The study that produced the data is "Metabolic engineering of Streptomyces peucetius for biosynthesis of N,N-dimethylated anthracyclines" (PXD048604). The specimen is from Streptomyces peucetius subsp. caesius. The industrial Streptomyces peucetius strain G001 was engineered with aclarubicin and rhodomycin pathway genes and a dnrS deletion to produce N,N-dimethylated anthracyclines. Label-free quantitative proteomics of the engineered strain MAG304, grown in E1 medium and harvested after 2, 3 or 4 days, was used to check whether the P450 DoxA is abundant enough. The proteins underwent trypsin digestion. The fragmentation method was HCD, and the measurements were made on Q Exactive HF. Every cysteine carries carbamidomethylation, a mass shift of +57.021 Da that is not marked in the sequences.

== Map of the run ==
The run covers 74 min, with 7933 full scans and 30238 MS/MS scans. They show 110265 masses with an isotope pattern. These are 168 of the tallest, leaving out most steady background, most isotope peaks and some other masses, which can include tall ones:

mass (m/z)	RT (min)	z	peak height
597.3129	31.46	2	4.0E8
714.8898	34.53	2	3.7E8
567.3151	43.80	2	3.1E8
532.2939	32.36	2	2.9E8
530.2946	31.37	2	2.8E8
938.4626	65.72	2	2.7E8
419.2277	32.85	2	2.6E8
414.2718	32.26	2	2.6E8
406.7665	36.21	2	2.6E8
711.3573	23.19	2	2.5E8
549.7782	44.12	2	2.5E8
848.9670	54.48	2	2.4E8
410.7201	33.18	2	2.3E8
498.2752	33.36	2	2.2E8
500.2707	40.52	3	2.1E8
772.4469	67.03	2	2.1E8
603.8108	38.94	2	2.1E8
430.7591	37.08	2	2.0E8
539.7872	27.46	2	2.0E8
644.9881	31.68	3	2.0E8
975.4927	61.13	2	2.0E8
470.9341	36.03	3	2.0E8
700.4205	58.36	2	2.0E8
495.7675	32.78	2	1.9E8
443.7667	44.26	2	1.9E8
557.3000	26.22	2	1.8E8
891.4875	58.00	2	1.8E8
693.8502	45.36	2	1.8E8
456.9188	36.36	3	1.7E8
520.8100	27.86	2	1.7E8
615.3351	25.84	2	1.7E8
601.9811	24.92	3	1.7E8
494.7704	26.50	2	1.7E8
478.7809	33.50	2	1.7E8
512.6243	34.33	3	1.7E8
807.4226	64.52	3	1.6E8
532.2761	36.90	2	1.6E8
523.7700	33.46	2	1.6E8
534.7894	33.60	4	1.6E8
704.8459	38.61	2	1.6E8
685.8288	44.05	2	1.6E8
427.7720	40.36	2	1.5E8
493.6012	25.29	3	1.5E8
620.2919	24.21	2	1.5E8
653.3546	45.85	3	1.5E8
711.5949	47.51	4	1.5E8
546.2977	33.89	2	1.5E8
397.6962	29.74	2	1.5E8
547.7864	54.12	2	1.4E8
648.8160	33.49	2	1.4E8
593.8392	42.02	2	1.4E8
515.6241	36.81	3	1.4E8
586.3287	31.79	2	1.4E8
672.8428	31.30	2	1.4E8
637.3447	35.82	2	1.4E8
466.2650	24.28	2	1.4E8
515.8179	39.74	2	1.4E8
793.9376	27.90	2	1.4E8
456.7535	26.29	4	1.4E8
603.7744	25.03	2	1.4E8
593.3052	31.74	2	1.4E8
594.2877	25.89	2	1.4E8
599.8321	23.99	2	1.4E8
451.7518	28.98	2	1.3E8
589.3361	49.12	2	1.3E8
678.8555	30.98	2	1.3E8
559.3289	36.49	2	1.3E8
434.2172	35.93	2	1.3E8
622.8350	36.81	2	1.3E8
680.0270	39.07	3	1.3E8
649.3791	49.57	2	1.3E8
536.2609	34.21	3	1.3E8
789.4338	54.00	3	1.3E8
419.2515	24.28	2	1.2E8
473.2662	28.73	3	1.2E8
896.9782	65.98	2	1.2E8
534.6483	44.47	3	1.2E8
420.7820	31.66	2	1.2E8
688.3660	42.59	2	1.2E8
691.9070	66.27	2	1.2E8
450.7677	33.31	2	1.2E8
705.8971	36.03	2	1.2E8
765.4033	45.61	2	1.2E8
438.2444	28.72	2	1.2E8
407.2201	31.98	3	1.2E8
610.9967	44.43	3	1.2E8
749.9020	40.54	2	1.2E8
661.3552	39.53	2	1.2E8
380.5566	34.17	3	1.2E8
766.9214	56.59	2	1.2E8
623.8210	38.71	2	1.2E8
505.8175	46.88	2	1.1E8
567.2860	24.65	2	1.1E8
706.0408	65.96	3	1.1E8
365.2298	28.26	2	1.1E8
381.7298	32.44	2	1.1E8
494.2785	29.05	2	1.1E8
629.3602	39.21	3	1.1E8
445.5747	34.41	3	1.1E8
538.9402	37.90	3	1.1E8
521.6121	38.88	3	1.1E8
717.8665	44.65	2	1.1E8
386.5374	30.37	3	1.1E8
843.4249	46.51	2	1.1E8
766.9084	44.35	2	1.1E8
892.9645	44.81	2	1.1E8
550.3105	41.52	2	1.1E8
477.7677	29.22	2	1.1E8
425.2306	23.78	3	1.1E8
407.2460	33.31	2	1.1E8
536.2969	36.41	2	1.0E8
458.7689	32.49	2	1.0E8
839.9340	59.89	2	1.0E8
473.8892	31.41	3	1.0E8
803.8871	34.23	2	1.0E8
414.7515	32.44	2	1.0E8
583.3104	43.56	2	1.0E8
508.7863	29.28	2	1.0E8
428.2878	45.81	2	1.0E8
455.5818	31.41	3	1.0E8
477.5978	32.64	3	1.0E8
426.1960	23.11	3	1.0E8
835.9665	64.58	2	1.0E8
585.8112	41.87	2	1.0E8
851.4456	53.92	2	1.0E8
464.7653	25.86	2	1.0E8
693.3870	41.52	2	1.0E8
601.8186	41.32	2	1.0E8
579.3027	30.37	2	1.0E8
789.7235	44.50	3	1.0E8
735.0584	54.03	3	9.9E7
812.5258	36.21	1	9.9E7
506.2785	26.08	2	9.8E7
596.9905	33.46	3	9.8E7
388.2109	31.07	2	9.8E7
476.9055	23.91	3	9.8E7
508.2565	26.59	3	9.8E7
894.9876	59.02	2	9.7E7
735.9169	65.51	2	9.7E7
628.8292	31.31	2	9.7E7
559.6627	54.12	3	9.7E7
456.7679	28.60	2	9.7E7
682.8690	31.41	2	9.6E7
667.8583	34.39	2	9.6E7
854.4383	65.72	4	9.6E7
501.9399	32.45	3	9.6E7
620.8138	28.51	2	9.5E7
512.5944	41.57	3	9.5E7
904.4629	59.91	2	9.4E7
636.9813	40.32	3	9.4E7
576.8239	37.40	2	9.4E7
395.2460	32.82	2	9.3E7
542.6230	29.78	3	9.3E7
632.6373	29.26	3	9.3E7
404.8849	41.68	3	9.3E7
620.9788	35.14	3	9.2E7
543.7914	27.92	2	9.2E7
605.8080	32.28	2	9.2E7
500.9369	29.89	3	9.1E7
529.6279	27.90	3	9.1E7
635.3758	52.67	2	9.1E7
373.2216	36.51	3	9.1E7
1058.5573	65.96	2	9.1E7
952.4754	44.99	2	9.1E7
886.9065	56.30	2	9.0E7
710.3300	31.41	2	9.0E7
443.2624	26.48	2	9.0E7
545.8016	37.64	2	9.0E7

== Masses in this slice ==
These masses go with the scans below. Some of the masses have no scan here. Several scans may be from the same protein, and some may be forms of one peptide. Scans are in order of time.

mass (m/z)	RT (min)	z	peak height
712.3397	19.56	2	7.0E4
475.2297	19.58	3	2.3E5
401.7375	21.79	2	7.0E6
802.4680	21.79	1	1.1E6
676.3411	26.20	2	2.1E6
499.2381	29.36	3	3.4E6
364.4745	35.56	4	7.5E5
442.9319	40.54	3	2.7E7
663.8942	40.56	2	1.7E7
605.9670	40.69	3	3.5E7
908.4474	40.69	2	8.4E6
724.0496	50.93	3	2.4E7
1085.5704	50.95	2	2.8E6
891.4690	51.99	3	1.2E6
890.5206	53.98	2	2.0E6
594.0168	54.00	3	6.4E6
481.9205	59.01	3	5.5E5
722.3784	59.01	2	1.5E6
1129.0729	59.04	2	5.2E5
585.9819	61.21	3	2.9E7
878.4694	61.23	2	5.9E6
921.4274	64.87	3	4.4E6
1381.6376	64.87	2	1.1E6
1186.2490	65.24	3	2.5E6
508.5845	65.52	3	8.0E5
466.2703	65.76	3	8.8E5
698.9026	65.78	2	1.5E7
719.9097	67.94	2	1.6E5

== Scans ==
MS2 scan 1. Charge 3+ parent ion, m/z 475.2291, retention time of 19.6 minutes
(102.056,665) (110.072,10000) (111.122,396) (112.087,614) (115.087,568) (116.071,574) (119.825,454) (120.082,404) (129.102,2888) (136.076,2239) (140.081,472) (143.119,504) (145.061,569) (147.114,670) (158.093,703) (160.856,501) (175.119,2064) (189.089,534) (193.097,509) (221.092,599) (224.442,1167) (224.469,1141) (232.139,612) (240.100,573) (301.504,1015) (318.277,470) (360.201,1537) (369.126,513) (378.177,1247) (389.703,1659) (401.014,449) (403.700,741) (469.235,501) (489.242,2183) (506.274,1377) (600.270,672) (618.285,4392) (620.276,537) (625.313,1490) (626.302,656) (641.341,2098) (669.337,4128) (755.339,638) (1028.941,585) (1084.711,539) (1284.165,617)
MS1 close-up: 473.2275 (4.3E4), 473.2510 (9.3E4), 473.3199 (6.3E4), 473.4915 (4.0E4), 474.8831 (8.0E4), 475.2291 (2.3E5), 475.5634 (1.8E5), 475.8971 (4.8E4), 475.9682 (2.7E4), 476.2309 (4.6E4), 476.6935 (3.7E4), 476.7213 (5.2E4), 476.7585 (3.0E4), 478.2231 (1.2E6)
Peak labels:
175.119  y1+ +R
232.139  y2+ +G
360.201  y3+ +Q
489.242  y4+ +E
618.285  y5+ +E
755.339  y6+ +H
378.177  y6++
506.274  b4+
669.337  b5+ +Y
403.700  b6++ +H
158.093  y1-NH3+
600.270  y5-H2O+
641.341  a5+
102.056  imm(E)
110.072  imm(H)
112.087  imm(R-NH3)
120.082  imm(F)
136.076  imm(Y)
Proposed peptides:
1. TRFTYHEEQGR 99%

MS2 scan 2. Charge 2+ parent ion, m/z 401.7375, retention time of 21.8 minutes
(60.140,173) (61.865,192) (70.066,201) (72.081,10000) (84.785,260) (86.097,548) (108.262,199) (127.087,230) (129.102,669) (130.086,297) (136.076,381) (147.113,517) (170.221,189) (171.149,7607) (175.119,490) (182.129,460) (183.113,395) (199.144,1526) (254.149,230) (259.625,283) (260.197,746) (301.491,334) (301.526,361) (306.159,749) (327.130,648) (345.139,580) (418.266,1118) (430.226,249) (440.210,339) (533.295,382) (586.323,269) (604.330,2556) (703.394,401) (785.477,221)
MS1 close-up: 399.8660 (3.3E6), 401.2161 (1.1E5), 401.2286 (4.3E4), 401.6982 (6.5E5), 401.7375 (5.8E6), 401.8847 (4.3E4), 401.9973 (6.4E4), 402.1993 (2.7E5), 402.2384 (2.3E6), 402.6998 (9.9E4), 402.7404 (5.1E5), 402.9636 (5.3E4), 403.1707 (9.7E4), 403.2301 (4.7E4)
Peak labels:
147.113  y1+ +K
260.197  y2+ +L
418.266  y4+ +GT
533.295  y5+ +D
604.330  y6+ +A
703.394  y7+ +V
199.144  b2+ +VV
129.102  y1-H2O+
130.086  y1-NH3+
586.323  y6-H2O+
171.149  a2+
345.139  ADGT internal
72.081  imm(V)
86.097  imm(L/I)
Proposed peptides:
1. VVADGTLK 99%
From: 4-hydroxyphenylpyruvate dioxygenase (hppD, A0ABY6I8Q6)

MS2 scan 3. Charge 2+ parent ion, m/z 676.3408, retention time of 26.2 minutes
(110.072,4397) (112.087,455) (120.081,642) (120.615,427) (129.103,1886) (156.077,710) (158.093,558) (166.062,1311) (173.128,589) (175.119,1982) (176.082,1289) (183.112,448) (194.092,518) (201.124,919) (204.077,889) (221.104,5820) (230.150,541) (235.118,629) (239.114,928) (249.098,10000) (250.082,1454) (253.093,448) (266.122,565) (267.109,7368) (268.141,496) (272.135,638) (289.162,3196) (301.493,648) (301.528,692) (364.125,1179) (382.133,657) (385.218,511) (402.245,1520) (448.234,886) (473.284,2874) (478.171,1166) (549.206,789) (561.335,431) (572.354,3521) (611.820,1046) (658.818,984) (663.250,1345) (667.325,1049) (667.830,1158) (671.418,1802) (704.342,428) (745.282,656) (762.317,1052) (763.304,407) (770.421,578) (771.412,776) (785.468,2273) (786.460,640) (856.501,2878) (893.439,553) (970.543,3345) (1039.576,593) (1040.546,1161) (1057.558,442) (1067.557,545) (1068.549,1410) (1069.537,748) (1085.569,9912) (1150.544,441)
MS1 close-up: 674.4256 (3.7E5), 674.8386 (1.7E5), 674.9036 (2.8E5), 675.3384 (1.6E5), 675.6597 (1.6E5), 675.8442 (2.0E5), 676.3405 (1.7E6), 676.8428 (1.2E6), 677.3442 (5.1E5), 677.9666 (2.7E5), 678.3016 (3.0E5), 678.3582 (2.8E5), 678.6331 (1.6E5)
Peak labels: none
Proposed peptides: none found

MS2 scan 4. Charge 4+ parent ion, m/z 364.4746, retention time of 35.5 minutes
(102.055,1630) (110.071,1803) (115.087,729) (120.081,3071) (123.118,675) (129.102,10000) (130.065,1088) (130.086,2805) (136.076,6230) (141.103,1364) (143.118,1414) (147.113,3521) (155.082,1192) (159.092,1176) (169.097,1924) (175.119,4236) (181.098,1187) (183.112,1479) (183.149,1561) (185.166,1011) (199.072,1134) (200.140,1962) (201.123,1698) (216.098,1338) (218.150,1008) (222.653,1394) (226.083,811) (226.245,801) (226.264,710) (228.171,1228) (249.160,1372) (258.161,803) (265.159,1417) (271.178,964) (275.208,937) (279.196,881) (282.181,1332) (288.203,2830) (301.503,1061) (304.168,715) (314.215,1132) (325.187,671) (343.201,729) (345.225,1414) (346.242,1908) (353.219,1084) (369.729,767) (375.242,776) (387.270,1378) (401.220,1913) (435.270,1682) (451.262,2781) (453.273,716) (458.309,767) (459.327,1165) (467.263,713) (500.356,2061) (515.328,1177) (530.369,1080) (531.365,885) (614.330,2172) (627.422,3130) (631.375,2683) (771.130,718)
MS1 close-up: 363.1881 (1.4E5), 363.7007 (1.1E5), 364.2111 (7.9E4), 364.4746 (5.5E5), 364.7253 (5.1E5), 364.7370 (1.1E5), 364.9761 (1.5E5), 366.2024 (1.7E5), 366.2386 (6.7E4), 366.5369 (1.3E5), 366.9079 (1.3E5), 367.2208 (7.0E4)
Peak labels:
147.113  y1+ +K
275.208  y2+ +K
346.242  y3+ +A
459.327  y4+ +I
530.369  y5+ +A
627.422  y6+ +P
314.215  y6++
228.171  b2+ +VK
375.242  b3+ +F
129.102  y1-H2O+
130.086  y1-NH3+
369.729  y7-H2O++
282.181  PAI internal
325.187  PIN internal
353.219  PAIA internal
102.055  imm(E)
120.081  imm(F)
Proposed peptides:
1. VKFPINEPAIAKK 50%
2. VKFPINEPALAKK 50%
From: 4-hydroxyphenylpyruvate dioxygenase (hppD, A0ABY6I8Q6)

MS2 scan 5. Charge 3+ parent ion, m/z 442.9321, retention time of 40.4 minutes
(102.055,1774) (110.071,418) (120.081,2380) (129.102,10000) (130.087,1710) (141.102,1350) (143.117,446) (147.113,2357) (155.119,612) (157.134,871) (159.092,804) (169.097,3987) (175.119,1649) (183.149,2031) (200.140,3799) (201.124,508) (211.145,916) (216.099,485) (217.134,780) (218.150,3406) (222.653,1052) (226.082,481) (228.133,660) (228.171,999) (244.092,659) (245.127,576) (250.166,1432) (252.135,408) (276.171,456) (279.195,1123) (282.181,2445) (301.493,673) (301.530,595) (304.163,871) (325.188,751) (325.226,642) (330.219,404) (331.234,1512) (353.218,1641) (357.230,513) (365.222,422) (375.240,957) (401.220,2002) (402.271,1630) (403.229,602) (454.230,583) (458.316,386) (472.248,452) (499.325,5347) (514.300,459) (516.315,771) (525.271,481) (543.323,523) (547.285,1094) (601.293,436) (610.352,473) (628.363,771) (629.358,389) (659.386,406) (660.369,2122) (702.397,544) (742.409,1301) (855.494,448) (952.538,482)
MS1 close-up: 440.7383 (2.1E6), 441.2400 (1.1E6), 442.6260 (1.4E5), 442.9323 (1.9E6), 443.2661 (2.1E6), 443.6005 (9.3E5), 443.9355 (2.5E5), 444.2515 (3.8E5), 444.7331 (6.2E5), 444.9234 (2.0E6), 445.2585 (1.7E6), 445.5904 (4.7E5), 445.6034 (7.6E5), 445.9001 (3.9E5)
Peak labels:
147.113  y1+ +K
218.150  y2+ +A
331.234  y3+ +I
402.271  y4+ +A
499.325  y5+ +P
250.166  y5++
628.363  y6+ +E
742.409  y7+ +N
855.494  y8+ +I
952.538  y9+ +P
228.171  b2+ +VK
375.240  b3+ +F
129.102  y1-H2O+
130.087  y1-NH3+
200.140  y2-H2O+
201.124  y2-NH3+
610.352  y6-H2O+
211.145  b2-NH3+
357.230  b3-H2O+
228.133  b4-NH3++
282.181  PAI internal
325.188  PIN internal
353.218  PAIA internal
454.230  PINE internal
102.055  imm(E)
120.081  imm(F)
Proposed peptides:
1. VKFPINEPAIAK 50%
2. VKFPINEPALAK 50%
From: 4-hydroxyphenylpyruvate dioxygenase (hppD, A0ABY6I8Q6)

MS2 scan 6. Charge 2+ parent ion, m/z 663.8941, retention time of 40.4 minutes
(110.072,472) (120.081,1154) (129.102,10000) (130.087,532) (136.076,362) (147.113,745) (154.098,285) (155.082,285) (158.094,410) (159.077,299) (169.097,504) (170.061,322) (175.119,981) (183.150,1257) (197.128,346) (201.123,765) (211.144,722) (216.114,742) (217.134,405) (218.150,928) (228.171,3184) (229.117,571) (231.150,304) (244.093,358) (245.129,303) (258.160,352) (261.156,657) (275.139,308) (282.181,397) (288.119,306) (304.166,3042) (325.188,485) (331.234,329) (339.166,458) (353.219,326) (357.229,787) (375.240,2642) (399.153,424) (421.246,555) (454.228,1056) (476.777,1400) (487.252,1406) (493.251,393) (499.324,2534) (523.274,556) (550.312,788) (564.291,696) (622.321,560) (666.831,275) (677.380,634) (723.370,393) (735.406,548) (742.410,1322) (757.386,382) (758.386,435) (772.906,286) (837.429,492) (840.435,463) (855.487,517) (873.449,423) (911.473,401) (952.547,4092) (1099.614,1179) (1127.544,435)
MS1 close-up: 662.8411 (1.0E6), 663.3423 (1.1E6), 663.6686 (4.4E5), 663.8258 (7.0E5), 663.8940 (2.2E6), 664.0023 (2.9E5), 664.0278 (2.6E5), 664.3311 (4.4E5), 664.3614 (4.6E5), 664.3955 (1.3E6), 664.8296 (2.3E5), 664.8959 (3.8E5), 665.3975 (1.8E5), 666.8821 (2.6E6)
Peak labels:
147.113  y1+ +K
218.150  y2+ +A
331.234  y3+ +I
499.324  y5+ +PA
742.410  y7+ +NE
855.487  y8+ +I
952.547  y9+ +P
476.777  y9++
1099.614  y10+ +F
550.312  y10++
228.171  b2+ +VK
375.240  b3+ +F
129.102  y1-H2O+
130.087  y1-NH3+
201.123  y2-NH3+
211.144  b2-NH3+
357.229  b3-H2O+
169.097  PA internal
217.134  FP-CO internal
244.093  NE internal
245.129  FP internal
282.181  PAI internal
325.188  PIN internal
353.219  PAIA internal
454.228  PINE internal
622.321  PINEPA internal
120.081  imm(F)
Proposed peptides:
1. VKFPINEPAIAK 50%
2. VKFPINEPALAK 50%
From: 4-hydroxyphenylpyruvate dioxygenase (hppD, A0ABY6I8Q6)

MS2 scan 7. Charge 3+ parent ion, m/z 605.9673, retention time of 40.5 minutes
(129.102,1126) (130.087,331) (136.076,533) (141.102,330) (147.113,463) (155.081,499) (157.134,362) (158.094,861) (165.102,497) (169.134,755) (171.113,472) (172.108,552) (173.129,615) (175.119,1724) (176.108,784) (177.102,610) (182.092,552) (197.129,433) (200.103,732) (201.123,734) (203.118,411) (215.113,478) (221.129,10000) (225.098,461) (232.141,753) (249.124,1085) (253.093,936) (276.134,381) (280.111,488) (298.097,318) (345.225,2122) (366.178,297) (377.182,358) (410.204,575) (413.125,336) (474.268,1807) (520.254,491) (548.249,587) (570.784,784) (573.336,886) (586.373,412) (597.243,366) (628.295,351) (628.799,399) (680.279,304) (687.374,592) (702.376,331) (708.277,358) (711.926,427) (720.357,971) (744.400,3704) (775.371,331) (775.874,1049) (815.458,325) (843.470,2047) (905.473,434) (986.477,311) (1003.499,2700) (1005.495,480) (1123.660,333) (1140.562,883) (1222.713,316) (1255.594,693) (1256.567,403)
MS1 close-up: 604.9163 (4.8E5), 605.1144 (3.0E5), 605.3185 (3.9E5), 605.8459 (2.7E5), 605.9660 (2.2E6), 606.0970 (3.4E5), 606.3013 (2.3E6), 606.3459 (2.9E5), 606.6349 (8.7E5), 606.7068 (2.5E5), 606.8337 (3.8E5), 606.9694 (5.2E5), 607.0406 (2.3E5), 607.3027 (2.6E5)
Peak labels:
175.119  y1+ +R
232.141  y2+ +G
345.225  y3+ +L
474.268  y4+ +E
573.336  y5+ +V
687.374  y6+ +N
744.400  y7+ +G
843.470  y8+ +V
1003.499  y9+ +C
1140.562  y10+ +H
570.784  y10++
1255.594  y11+ +D
628.295  y11++
720.357  y13++ +AI
249.124  b2+ +TF
377.182  b3+ +Q
158.094  y1-NH3+
215.113  y2-NH3+
986.477  y9-NH3+
775.874  y14-NH3++
221.129  a2+
171.113  LG internal
172.108  QA-CO internal
200.103  QA internal
225.098  DH-CO internal
253.093  DH internal
276.134  FQ internal
298.097  HC internal
366.178  IDH internal
413.125  DHC internal
628.799  y11++ isotope
Proposed peptides:
1. TFQAIDHCVGNVELGR 99%
From: 4-hydroxyphenylpyruvate dioxygenase (hppD, A0ABY6I8Q6)

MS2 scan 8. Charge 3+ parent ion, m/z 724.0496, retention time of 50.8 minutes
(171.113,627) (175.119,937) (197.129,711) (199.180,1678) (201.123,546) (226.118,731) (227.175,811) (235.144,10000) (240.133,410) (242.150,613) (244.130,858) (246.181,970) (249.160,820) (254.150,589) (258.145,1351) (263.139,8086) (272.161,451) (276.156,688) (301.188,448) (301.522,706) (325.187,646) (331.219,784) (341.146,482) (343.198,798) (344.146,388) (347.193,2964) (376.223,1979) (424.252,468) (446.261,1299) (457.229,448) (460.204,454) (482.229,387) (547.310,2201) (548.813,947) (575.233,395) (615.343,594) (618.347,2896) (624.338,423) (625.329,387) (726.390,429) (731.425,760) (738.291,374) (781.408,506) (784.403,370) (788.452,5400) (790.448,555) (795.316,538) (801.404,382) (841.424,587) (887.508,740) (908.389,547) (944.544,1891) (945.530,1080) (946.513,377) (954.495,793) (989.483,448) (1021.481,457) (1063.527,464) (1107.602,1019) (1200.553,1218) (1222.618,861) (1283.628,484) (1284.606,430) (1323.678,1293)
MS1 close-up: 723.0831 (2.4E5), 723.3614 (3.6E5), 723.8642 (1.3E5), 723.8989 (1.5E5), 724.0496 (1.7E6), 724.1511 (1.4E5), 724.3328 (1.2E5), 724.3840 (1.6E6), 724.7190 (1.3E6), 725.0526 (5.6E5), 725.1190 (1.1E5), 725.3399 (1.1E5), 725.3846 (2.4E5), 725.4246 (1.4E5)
Peak labels:
276.156  y2+ +EK
347.193  y3+ +A
446.261  y4+ +V
547.310  y5+ +T
618.347  y6+ +A
731.425  y7+ +L
788.452  y8+ +G
944.544  y10+ +GV
1107.602  y11+ +Y
1323.678  y13+ +TD
726.390  y14++ +K
841.424  y16++ +DD
954.495  y18++ +LI
263.139  b2+ +VY
376.223  b3+ +L
1063.527  b9+
1283.628  b11+ +YG
258.145  y2-H2O+
235.144  a2+
171.113  GL internal
199.180  LI-CO internal
201.123  TV internal
227.175  LI internal
242.150  GLA internal
244.130  DK internal
254.150  ATV-H2O internal
272.161  ATV internal
343.198  GLAT internal
344.146  IDD internal
457.229  LIDD internal
460.204  DDKT internal
Proposed peptides:
1. VYLIDDKTDYGVGLATVAEK 99%

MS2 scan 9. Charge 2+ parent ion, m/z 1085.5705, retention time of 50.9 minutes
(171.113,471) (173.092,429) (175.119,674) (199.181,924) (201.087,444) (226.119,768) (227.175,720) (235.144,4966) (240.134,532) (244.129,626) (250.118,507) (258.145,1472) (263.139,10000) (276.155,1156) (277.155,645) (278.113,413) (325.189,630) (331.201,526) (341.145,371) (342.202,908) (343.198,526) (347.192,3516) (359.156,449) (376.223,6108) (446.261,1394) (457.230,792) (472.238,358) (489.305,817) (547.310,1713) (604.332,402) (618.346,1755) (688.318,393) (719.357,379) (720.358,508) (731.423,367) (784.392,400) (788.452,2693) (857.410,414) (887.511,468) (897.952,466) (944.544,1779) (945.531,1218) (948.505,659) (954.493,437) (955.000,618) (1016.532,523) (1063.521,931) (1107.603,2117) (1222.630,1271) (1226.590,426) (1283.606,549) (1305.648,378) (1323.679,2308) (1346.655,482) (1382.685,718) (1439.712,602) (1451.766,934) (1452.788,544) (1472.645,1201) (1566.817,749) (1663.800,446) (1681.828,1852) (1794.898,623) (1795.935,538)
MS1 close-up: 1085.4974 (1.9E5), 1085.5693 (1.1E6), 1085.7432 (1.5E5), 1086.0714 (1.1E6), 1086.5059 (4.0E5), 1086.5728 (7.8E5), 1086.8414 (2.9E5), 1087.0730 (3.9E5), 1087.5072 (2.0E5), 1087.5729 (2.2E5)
Same neutral mass as scan 8, in a different charge state and at about the same time. Recurring here: that scan's y5+, y6+, y7+, y8+, y10+, y11+, y13+ and y18++.
Peak labels:
276.155  y2+ +EK
347.192  y3+ +A
446.261  y4+ +V
547.310  y5+ +T
618.346  y6+ +A
731.423  y7+ +L
788.452  y8+ +G
887.511  y9+ +V
944.544  y10+ +G
1107.603  y11+ +Y
1222.630  y12+ +D
1323.679  y13+ +T
1451.766  y14+ +K
1566.817  y15+ +D
1681.828  y16+ +D
1794.898  y17+ +I
897.952  y17++
954.493  y18++ +L
263.139  b2+ +VY
376.223  b3+ +L
489.305  b4+ +I
604.332  b5+ +D
719.357  b6+ +D
948.505  b8+ +KT
1063.521  b9+ +D
1226.590  b10+ +Y
1283.606  b11+ +G
1382.685  b12+ +V
1439.712  b13+ +G
720.358  b13++
258.145  y2-H2O+
1305.648  y13-H2O+
1663.800  y16-H2O+
235.144  a2+
171.113  GL internal
173.092  AT internal
199.181  LI-CO internal
201.087  AE internal
227.175  LI internal
244.129  DK internal
277.155  YL internal
342.202  LID internal
343.198  GLAT internal
359.156  DDK internal
457.230  LIDD internal
472.238  IDDK internal
955.000  y18++ isotope
Proposed peptides:
1. VYLIDDKTDYGVGLATVAEK 99%

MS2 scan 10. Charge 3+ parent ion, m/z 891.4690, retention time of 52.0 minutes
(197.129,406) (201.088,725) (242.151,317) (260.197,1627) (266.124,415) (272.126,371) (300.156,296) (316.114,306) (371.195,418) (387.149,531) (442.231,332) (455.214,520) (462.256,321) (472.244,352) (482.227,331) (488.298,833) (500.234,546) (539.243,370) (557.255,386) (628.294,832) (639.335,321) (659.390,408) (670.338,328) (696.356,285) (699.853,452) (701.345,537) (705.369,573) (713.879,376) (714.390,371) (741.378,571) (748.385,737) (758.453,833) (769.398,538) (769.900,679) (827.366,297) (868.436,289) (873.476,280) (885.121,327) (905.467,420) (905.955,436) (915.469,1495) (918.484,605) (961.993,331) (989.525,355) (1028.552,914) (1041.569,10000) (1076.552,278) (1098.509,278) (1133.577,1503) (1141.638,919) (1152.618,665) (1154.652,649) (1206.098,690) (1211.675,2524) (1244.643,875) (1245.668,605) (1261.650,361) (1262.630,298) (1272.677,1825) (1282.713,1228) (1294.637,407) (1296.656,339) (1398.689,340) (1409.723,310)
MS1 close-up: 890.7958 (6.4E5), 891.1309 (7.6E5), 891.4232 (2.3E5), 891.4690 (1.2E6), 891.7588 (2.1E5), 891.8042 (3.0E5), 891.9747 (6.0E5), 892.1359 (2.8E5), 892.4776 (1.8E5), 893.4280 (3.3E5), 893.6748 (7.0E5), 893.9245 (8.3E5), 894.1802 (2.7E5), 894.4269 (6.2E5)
Peak labels: none
Proposed peptides: unknown
Some peaks fit a peptide that may have been co-isolated: AEADLAGLPADVSQVAVR/2 at m/z 891.48, with b2+ 201.088, b3+ 272.126, b4+ 387.149, b5+ 500.234, b7+ 628.294, b8+ 741.378, y7+ 758.453, y8+ 873.476, y10+ 1041.569, y11+ 1154.652, y12+ 1211.675, y13+ 1282.713

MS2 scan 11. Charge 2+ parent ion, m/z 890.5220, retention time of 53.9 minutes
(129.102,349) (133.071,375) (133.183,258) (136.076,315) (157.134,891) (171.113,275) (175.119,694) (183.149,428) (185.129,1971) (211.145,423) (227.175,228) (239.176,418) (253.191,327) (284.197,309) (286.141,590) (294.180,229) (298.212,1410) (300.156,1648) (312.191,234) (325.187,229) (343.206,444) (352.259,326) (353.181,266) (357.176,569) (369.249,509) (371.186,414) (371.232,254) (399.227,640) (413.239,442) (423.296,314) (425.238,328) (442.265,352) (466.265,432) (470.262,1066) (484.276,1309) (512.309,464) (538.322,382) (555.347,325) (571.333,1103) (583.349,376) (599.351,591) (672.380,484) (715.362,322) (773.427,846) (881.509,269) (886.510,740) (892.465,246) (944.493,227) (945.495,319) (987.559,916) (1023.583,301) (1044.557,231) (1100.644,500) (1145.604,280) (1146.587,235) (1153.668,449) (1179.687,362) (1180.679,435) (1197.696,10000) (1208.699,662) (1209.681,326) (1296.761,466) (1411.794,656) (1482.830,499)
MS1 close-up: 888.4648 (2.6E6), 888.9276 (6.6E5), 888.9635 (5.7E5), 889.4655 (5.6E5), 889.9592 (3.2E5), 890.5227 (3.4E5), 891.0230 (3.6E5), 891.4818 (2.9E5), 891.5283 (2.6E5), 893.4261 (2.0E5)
Peak labels:
175.119  y1+ +R
571.333  y6+
672.380  y7+ +T
773.427  y8+ +T
886.510  y9+ +L
987.559  y10+ +T
1100.644  y11+ +L
1197.696  y12+ +P
599.351  y12++
1296.761  y13+ +V
1411.794  y14+ +D
1482.830  y15+ +A
185.129  b2+ +AL
298.212  b3+ +L
369.249  b4+ +A
484.276  b5+ +D
583.349  b6+ +V
343.206  y3-NH3+
1179.687  y12-H2O+
1180.679  y12-NH3+
466.265  b5-H2O+
157.134  a2+
555.347  a6+
881.509  prec-H2O++
183.149  PL-CO internal
211.145  PL internal
227.175  LL internal
286.141  ADV internal
294.180  PLT-H2O internal
300.156  LAD internal
312.191  PLT internal
357.176  TTPG internal
399.227  LADV internal
413.239  LLAD internal
425.238  DVPL internal
Proposed peptides:
1. ALLADVPLTLTTPGGGKR 99%

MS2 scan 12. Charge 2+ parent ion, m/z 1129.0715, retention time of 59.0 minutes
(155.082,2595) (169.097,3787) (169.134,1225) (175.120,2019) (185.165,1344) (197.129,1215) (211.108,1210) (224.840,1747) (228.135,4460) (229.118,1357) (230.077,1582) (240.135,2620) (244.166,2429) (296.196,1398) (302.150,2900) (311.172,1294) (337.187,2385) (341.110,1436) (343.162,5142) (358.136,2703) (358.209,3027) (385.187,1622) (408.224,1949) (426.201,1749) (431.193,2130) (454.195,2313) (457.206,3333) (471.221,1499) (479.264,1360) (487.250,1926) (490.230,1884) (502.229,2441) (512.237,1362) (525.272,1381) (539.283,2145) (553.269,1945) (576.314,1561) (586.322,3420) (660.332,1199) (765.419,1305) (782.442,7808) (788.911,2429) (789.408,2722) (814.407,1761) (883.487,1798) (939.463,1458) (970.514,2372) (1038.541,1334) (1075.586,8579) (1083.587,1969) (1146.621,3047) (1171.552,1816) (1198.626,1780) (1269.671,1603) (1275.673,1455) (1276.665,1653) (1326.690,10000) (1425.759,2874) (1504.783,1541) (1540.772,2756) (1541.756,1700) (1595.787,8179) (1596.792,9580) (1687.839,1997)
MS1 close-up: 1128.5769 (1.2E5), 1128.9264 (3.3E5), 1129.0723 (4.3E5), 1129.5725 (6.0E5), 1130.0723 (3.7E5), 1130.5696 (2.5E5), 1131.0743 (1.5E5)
Peak labels:
244.166  y2+ +PK
358.209  y3+ +N
487.250  y4+ +E
586.322  y5+ +V
782.442  y7+ +PV
883.487  y8+ +T
970.514  y9+ +S
1198.626  y11+ +DL
1269.671  y12+ +A
1326.690  y13+ +G
1425.759  y14+ +V
1540.772  y15+ +D
1687.839  y16+ +F
228.135  b2+ +VQ
457.206  b4+ +ND
765.419  y7-NH3+
211.108  b2-NH3+
553.269  b5-NH3+
296.196  PVV internal
343.162  NDL internal
358.136  QND internal
471.221  QNDL internal
490.230  NDLF internal
539.283  PVVEN internal
Proposed peptides:
1. VQNDLFDVGADLSTPVVENPK 98%

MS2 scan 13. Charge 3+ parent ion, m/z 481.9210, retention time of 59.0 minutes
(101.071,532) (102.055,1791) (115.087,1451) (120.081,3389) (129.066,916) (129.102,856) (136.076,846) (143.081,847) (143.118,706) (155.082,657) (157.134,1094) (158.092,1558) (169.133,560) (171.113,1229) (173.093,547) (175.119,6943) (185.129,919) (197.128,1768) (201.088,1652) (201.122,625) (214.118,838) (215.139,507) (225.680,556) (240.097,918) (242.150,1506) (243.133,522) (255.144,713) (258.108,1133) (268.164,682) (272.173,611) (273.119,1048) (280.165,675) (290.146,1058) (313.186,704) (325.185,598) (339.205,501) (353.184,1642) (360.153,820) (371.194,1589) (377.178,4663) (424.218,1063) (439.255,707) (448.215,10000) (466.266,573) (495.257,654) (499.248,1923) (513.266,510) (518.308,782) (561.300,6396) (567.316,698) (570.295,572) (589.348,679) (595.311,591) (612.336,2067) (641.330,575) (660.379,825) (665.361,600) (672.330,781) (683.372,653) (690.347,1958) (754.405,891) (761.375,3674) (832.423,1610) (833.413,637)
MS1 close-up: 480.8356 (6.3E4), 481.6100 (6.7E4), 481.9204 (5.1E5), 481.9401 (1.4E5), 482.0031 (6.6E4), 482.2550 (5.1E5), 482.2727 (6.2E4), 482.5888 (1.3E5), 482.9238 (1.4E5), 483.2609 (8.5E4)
Peak labels:
175.119  y1+ +R
290.146  y2+ +D
377.178  y3+ +S
448.215  y4+ +A
561.300  y5+ +L
690.347  y6+ +E
761.375  y7+ +A
832.423  y8+ +A
129.066  b2+ +AG
242.150  b3+ +L
371.194  b4+ +E
499.248  b5+ +Q
612.336  b6+ +I
683.372  b7+ +A
754.405  b8+ +A
158.092  y1-NH3+
273.119  y2-NH3+
360.153  y3-NH3+
672.330  y6-H2O+
353.184  b4-H2O+
595.311  b6-NH3+
665.361  b7-H2O+
101.071  a2+
115.087  AA-CO internal
143.081  AA internal
143.118  GL-CO internal
157.134  IA-CO internal
171.113  GL internal
173.093  AE-CO internal
185.129  IA internal
201.088  AE internal
215.139  LE-CO internal
240.097  EQ-H2O internal
243.133  LE internal
258.108  EQ internal
102.055  imm(E)
Proposed peptides:
1. AGLEQIAAELASDR 99%
Further peaks fit a co-eluting peptide: GGVVNVASVAAFVPR/3 at m/z 481.61, with b3+ 214.118, y2+ 272.173, b4+ 313.186, y4+ 518.308, y5+ 589.348, y6+ 660.379

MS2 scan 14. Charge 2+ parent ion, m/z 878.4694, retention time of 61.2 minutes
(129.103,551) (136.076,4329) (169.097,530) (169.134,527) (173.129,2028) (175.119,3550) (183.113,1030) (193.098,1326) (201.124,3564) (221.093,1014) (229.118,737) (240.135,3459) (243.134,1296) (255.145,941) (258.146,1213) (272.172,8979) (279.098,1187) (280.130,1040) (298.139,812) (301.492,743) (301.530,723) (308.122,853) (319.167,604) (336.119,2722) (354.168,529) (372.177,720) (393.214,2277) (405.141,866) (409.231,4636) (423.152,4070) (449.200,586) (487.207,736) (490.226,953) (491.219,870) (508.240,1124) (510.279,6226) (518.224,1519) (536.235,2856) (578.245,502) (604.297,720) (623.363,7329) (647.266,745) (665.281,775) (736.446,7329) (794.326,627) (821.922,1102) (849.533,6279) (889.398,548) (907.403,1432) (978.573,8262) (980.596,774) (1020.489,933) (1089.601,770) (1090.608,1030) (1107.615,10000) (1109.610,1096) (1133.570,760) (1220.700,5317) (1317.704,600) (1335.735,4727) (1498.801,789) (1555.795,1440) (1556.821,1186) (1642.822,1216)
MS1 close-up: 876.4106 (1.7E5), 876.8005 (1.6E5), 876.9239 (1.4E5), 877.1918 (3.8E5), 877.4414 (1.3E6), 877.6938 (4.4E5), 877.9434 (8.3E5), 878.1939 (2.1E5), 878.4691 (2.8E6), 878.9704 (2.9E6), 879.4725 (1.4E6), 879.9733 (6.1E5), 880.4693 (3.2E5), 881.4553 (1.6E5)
Peak labels:
175.119  y1+ +R
272.172  y2+ +P
409.231  y3+ +H
510.279  y4+ +T
623.363  y5+ +L
736.446  y6+ +L
849.533  y7+ +L
978.573  y8+ +E
1107.615  y9+ +E
1220.700  y10+ +L
1335.735  y11+ +D
1498.801  y12+ +Y
821.922  y14++ +SG
201.124  b2+ +IS
258.146  b3+ +G
536.235  b5+ +YD
907.403  b8+ +LEE
1020.489  b9+ +L
1133.570  b10+ +L
255.145  y2-NH3+
1089.601  y9-H2O+
183.113  b2-H2O+
240.135  b3-H2O+
518.224  b5-H2O+
889.398  b8-H2O+
173.129  a2+
508.240  a5+
193.098  GY-CO internal
221.093  GY internal
229.118  DL internal
243.134  LE internal
279.098  YD internal
308.122  SGY internal
336.119  GYD internal
354.168  LEE-H2O internal
372.177  LEE internal
423.152  SGYD internal
449.200  GYDL internal
487.207  DLEE internal
136.076  imm(Y)
1090.608  y9-H2O+ isotope
Proposed peptides:
1. ISGYDLEELLLTHPR 99%

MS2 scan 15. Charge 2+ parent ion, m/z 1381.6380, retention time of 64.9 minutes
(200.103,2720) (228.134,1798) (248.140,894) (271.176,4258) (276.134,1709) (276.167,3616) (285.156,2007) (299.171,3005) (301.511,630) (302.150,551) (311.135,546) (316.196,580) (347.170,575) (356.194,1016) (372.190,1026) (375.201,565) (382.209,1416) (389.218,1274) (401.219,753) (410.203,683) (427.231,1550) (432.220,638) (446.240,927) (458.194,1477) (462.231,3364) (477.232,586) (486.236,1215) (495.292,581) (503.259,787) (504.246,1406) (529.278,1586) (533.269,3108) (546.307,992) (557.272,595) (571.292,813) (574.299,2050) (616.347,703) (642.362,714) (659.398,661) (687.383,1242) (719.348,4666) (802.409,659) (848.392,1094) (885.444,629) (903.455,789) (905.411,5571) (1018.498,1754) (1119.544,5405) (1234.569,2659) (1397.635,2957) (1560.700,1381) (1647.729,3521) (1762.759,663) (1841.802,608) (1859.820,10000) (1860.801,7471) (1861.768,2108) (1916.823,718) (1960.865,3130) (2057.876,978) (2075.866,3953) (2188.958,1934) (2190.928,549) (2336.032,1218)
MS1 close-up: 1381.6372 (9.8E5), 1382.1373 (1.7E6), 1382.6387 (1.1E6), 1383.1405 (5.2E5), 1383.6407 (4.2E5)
Peak labels:
276.167  y2+ +TR
462.231  y4+ +GE
533.269  y5+ +A
719.348  y6+ +W
848.392  y7+ +E
905.411  y8+ +G
1018.498  y9+ +L
1119.544  y10+ +T
1234.569  y11+ +D
1397.635  y12+ +Y
1560.700  y13+ +Y
1647.729  y14+ +S
1762.759  y15+ +D
1859.820  y16+ +P
1960.865  y17+ +T
2188.958  y19+ +LD
2336.032  y20+ +F
200.103  b3+ +AAG
299.171  b4+ +V
427.231  b5+ +Q
574.299  b6+ +F
687.383  b7+ +L
802.409  b8+ +D
903.455  b9+ +T
1841.802  y16-H2O+
2057.876  y18-H2O+
410.203  b5-NH3+
557.272  b6-NH3+
885.444  b9-H2O+
271.176  a4+
546.307  a6+
228.134  VQ internal
248.140  QF-CO internal
276.134  QF internal
285.156  GVQ internal
356.194  AGVQ internal
375.201  VQF internal
389.218  QFL internal
477.232  FLDT internal
486.236  LGEW internal
504.246  QFLD internal
Proposed peptides:
1. AAGVQFLDTPDSYYDTLGEWAGETR 99%
From: 4-hydroxyphenylpyruvate dioxygenase (hppD, A0ABY6I8Q6)

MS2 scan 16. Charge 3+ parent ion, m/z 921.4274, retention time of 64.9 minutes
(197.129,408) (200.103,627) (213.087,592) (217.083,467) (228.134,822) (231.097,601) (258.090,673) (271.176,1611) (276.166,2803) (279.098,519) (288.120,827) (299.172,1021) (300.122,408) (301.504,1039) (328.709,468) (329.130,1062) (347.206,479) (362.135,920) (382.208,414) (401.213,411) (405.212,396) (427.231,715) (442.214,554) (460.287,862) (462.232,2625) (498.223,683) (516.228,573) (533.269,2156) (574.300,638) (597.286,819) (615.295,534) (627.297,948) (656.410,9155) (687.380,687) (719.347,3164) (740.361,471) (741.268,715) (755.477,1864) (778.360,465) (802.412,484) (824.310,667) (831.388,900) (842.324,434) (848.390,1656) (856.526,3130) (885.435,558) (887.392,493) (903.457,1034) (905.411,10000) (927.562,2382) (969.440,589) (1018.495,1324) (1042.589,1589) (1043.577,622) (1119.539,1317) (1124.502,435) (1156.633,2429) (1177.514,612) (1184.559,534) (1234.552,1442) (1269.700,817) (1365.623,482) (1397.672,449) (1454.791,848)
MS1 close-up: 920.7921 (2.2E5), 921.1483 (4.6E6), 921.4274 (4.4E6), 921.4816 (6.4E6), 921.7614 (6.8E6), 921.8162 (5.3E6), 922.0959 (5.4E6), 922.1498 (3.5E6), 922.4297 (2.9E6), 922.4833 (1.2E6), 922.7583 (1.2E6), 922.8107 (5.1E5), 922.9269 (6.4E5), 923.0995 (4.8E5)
The same neutral mass as scan 15, in a different charge state and at about the same time. Recurring here: scan 15's y2+, y4+, y5+, y6+, y7+, y8+, y9+ and y10+.
Peak labels:
276.166  y2+ +TR
405.212  y3+ +E
462.232  y4+ +G
533.269  y5+ +A
719.347  y6+ +W
848.390  y7+ +E
905.411  y8+ +G
1018.495  y9+ +L
1119.539  y10+ +T
200.103  b3+ +AAG
299.172  b4+ +V
427.231  b5+ +Q
574.300  b6+ +F
687.380  b7+ +L
802.412  b8+ +D
903.457  b9+ +T
1365.623  b13+
887.392  y8-H2O+
885.435  b9-H2O+
1184.559  b12-H2O+
271.176  a4+
213.087  PD internal
217.083  DT internal
228.134  VQ internal
231.097  ET internal
279.098  YD internal
288.120  GET internal
300.122  PDS internal
741.268  PDSYYD internal
Proposed peptides:
1. AAGVQFLDTPDSYYDTLGEWAGETR 99%
From: 4-hydroxyphenylpyruvate dioxygenase (hppD, A0ABY6I8Q6)

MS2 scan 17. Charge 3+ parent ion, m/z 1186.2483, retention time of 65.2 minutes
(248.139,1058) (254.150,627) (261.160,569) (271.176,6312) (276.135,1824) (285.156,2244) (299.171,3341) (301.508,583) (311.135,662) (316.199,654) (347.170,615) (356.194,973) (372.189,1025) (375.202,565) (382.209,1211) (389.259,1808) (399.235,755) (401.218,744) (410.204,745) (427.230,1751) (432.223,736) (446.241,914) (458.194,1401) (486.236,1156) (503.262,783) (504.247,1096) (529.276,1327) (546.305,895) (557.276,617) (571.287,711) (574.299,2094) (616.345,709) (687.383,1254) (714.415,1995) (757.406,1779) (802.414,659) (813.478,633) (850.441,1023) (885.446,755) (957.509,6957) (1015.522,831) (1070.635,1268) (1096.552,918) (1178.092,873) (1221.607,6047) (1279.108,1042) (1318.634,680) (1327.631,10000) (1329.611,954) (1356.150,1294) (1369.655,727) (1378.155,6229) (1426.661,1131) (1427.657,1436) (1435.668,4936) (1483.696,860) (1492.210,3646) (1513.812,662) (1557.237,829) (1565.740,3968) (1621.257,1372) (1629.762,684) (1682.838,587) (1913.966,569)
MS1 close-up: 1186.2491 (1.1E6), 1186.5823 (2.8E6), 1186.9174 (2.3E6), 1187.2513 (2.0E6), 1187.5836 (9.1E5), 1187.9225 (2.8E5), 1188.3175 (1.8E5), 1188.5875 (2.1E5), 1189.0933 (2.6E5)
Compared with scan 15, the neutral mass is about 794.46 Da heavier. Shared peaks include that scan's b4+, b5+, b6+, b7+ and b8+. Moved by the same mass: scan 15's y2+ to 1070.635 (y9+ here), y6+ to 1513.812 (y13+ here).
Peak labels:
714.415  y6+
813.478  y7+ +V
1070.635  y9+ +TR
1513.812  y13+
757.406  y13++
850.441  y15++ +GE
957.509  y17++ +TL
1096.552  y19++ +YD
1178.092  y20++ +Y
1221.607  y21++ +S
1279.108  y22++ +D
1327.631  y23++ +P
1378.155  y24++ +T
1435.668  y25++ +D
1492.210  y26++ +L
1565.740  y27++ +F
1629.762  y28++ +Q
299.171  b4+
427.230  b5+ +Q
574.299  b6+ +F
687.383  b7+ +L
802.414  b8+ +D
271.176  y2-NH3+
1682.838  y15-NH3+
1318.634  y23-H2O++
1369.655  y24-NH3++
1426.661  y25-H2O++
1483.696  y26-NH3++
1557.237  y27-NH3++
1621.257  y28-NH3++
410.204  b5-NH3+
557.276  b6-NH3+
885.446  b9-H2O+
399.235  a5+
546.305  a6+
248.139  QF-CO internal
261.160  FL internal
276.135  QF internal
285.156  GVQ internal
356.194  AGVQ internal
375.202  VQF internal
432.223  GVQF internal
486.236  LGEW internal
504.247  QFLD internal
Proposed peptides:
1. AAGVQFLDTPDSYYDTLGEWAGETRVPVETLR 99%
From: 4-hydroxyphenylpyruvate dioxygenase (hppD, A0ABY6I8Q6)

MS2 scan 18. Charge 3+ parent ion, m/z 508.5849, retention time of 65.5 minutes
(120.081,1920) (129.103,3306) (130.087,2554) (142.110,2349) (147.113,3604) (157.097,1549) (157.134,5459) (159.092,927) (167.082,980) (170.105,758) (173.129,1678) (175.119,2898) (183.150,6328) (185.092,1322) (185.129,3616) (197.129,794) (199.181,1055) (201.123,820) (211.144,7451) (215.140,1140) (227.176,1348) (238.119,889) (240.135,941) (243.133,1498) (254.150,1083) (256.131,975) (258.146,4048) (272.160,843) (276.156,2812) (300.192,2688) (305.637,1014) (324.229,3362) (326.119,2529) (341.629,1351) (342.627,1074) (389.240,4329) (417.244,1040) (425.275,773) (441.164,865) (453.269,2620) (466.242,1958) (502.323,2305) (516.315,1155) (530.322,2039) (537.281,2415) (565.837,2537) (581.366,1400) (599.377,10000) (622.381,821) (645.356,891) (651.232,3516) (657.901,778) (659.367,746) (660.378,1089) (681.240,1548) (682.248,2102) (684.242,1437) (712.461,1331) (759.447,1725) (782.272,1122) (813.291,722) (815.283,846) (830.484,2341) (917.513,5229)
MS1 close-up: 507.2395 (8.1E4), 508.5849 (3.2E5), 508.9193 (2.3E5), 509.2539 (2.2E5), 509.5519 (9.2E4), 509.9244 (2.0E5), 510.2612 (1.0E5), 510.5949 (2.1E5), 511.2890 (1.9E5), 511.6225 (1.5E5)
Peak labels: none
Proposed peptides: no peptide assigned

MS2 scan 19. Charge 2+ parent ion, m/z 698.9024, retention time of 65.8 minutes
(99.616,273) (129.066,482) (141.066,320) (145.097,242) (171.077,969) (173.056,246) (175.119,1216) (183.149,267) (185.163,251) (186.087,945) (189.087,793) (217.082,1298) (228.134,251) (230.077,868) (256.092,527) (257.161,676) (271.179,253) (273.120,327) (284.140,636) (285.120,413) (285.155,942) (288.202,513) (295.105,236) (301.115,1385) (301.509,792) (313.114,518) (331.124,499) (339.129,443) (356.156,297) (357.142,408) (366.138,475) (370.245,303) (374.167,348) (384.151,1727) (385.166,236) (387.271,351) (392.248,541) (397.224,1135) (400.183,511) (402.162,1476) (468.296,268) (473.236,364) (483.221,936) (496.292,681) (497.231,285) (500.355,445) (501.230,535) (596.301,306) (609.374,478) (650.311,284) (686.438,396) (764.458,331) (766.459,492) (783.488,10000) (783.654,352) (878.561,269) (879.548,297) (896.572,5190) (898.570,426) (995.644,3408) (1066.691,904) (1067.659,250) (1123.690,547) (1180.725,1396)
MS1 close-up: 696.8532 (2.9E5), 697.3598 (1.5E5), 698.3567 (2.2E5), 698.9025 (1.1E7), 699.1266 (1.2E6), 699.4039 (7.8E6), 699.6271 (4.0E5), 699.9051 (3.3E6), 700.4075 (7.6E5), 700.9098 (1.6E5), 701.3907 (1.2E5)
Peak labels:
175.119  y1+ +R
288.202  y2+ +I
387.271  y3+ +V
500.355  y4+ +L
686.438  y5+ +W
783.488  y6+ +P
392.248  y6++
896.572  y7+ +L
995.644  y8+ +V
1066.691  y9+ +A
1123.690  y10+ +G
1180.725  y11+ +G
217.082  b2+ +TD
331.124  b4+ +GG
402.162  b5+ +A
501.230  b6+ +V
271.179  y2-NH3+
370.245  y3-NH3+
766.459  y6-NH3+
879.548  y7-NH3+
256.092  b3-H2O+
313.114  b4-H2O+
384.151  b5-H2O+
483.221  b6-H2O+
596.301  b7-H2O+
189.087  a2+
374.167  a5+
473.236  a6+
129.066  GA internal
173.056  DG internal
186.087  GGA internal
228.134  GAV internal
230.077  DGG internal
284.140  PW internal
285.155  GGAV internal
301.115  DGGA internal
397.224  LPW internal
496.292  VLPW internal
609.374  PWLVI internal
Proposed peptides:
1. TDGGAVLPWLVIR 99%

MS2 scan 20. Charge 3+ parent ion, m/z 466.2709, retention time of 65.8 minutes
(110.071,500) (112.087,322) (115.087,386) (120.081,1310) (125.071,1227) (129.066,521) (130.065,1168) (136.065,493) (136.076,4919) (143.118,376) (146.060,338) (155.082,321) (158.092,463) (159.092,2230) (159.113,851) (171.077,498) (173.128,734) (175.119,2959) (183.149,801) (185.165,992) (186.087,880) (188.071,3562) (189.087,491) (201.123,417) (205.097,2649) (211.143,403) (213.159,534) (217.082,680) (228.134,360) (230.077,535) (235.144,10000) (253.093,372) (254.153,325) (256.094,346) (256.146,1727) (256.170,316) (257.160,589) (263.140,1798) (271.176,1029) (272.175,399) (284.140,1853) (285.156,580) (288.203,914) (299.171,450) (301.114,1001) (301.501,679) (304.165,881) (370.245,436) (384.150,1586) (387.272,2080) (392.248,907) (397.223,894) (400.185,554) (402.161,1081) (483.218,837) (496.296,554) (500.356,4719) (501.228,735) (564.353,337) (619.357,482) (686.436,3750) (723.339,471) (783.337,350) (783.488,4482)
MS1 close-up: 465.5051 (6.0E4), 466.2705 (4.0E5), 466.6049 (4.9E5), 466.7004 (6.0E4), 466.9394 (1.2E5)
Same neutral mass as scan 19, at another charge and at about the same time. Shared peaks include scan 19's b6+, y1+, y2+, y3+, y4+, y5+, y6+ and y6++.
Peak labels:
175.119  y1+ +R
288.203  y2+ +I
387.272  y3+ +V
500.356  y4+ +L
686.436  y5+ +W
783.488  y6+ +P
392.248  y6++
217.082  b2+ +TD
402.161  b5+ +GGA
501.228  b6+ +V
158.092  y1-NH3+
271.176  y2-NH3+
370.245  y3-NH3+
256.094  b3-H2O+
384.150  b5-H2O+
483.218  b6-H2O+
189.087  a2+
186.087  GGA internal
228.134  GAV internal
230.077  DGG internal
285.156  GGAV internal
301.114  DGGA internal
397.223  LPW internal
496.296  VLPW internal
112.087  imm(R-NH3)
159.092  imm(W)
Proposed peptides:
1. TDGGAVLPWLVIR 99%

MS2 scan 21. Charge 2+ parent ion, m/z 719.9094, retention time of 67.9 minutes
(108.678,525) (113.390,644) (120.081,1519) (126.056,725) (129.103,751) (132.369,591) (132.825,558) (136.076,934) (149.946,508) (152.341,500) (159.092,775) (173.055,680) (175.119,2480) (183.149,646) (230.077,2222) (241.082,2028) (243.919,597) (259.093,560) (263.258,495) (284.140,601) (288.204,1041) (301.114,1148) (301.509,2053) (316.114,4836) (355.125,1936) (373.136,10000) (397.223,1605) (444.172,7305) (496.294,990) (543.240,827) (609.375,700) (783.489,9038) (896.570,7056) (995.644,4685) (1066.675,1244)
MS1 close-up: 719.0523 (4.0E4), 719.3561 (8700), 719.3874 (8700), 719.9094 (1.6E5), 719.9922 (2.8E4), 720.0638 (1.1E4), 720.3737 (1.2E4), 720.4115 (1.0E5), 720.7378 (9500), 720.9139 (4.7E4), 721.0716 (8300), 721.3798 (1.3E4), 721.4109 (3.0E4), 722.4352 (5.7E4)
Against scan 20, the neutral mass is about 42.01 Da heavier. Recurring here: that scan's y1+, y2+ and y6+. Shifted by that mass: that scan's b2+ to 259.093, b5+ to 444.172, b6+ to 543.240.
Peak labels:
175.119  y1+ +R
288.204  y2+ +I
783.489  y6+
896.570  y7+ +L
995.644  y8+ +V
1066.675  y9+ +A
259.093  b2+ +(ac)-TD
316.114  b3+ +G
373.136  b4+ +G
444.172  b5+ +A
543.240  b6+ +V
241.082  b2-H2O+
355.125  b4-H2O+
173.055  DG internal
230.077  DGG internal
284.140  PW internal
301.114  DGGA internal
397.223  LPW internal
496.294  VLPW internal
609.375  PWLVI internal
159.092  imm(W)
Proposed peptides:
1. (ac)-TDGGAVLPWLVIR 99%

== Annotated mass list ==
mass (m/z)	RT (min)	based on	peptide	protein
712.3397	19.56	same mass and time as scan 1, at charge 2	TRFTYHEEQGR	-
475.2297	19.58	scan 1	TRFTYHEEQGR	-
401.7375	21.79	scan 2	VVADGTLK	hppD
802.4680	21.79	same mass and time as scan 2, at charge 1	VVADGTLK	hppD
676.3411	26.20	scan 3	unknown	-
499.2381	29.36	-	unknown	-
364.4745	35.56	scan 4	VKFPINEPAIAKK (I or L uncertain)	hppD
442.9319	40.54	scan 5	VKFPINEPAIAK (I or L uncertain)	hppD
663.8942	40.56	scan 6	VKFPINEPAIAK (I or L uncertain)	hppD
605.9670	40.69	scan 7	TFQAIDHCVGNVELGR	hppD
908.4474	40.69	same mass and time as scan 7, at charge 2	TFQAIDHCVGNVELGR	hppD
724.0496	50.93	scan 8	VYLIDDKTDYGVGLATVAEK	-
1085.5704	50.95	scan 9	VYLIDDKTDYGVGLATVAEK	-
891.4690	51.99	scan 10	unknown	-
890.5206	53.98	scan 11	ALLADVPLTLTTPGGGKR	-
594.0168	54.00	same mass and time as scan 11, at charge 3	ALLADVPLTLTTPGGGKR	-
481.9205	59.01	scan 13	AGLEQIAAELASDR	-
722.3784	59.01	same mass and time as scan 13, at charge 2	AGLEQIAAELASDR	-
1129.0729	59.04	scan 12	VQNDLFDVGADLSTPVVENPK	-
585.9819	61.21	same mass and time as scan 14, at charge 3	ISGYDLEELLLTHPR	-
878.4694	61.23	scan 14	ISGYDLEELLLTHPR	-
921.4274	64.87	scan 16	AAGVQFLDTPDSYYDTLGEWAGETR	hppD
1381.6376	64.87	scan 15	AAGVQFLDTPDSYYDTLGEWAGETR	hppD
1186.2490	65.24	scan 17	AAGVQFLDTPDSYYDTLGEWAGETRVPVETLR	hppD
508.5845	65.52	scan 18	unknown	-
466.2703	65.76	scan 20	TDGGAVLPWLVIR	-
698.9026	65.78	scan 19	TDGGAVLPWLVIR	-
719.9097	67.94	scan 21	(ac)-TDGGAVLPWLVIR	-

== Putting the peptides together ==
- Scans 2, 4, 5, 6, 7, 15, 16 and 17: 6 peptides of 4-hydroxyphenylpyruvate dioxygenase (hppD, A0ABY6I8Q6). These scans cover residues 181-196, 232-252 and 287-318 of its 381 residues.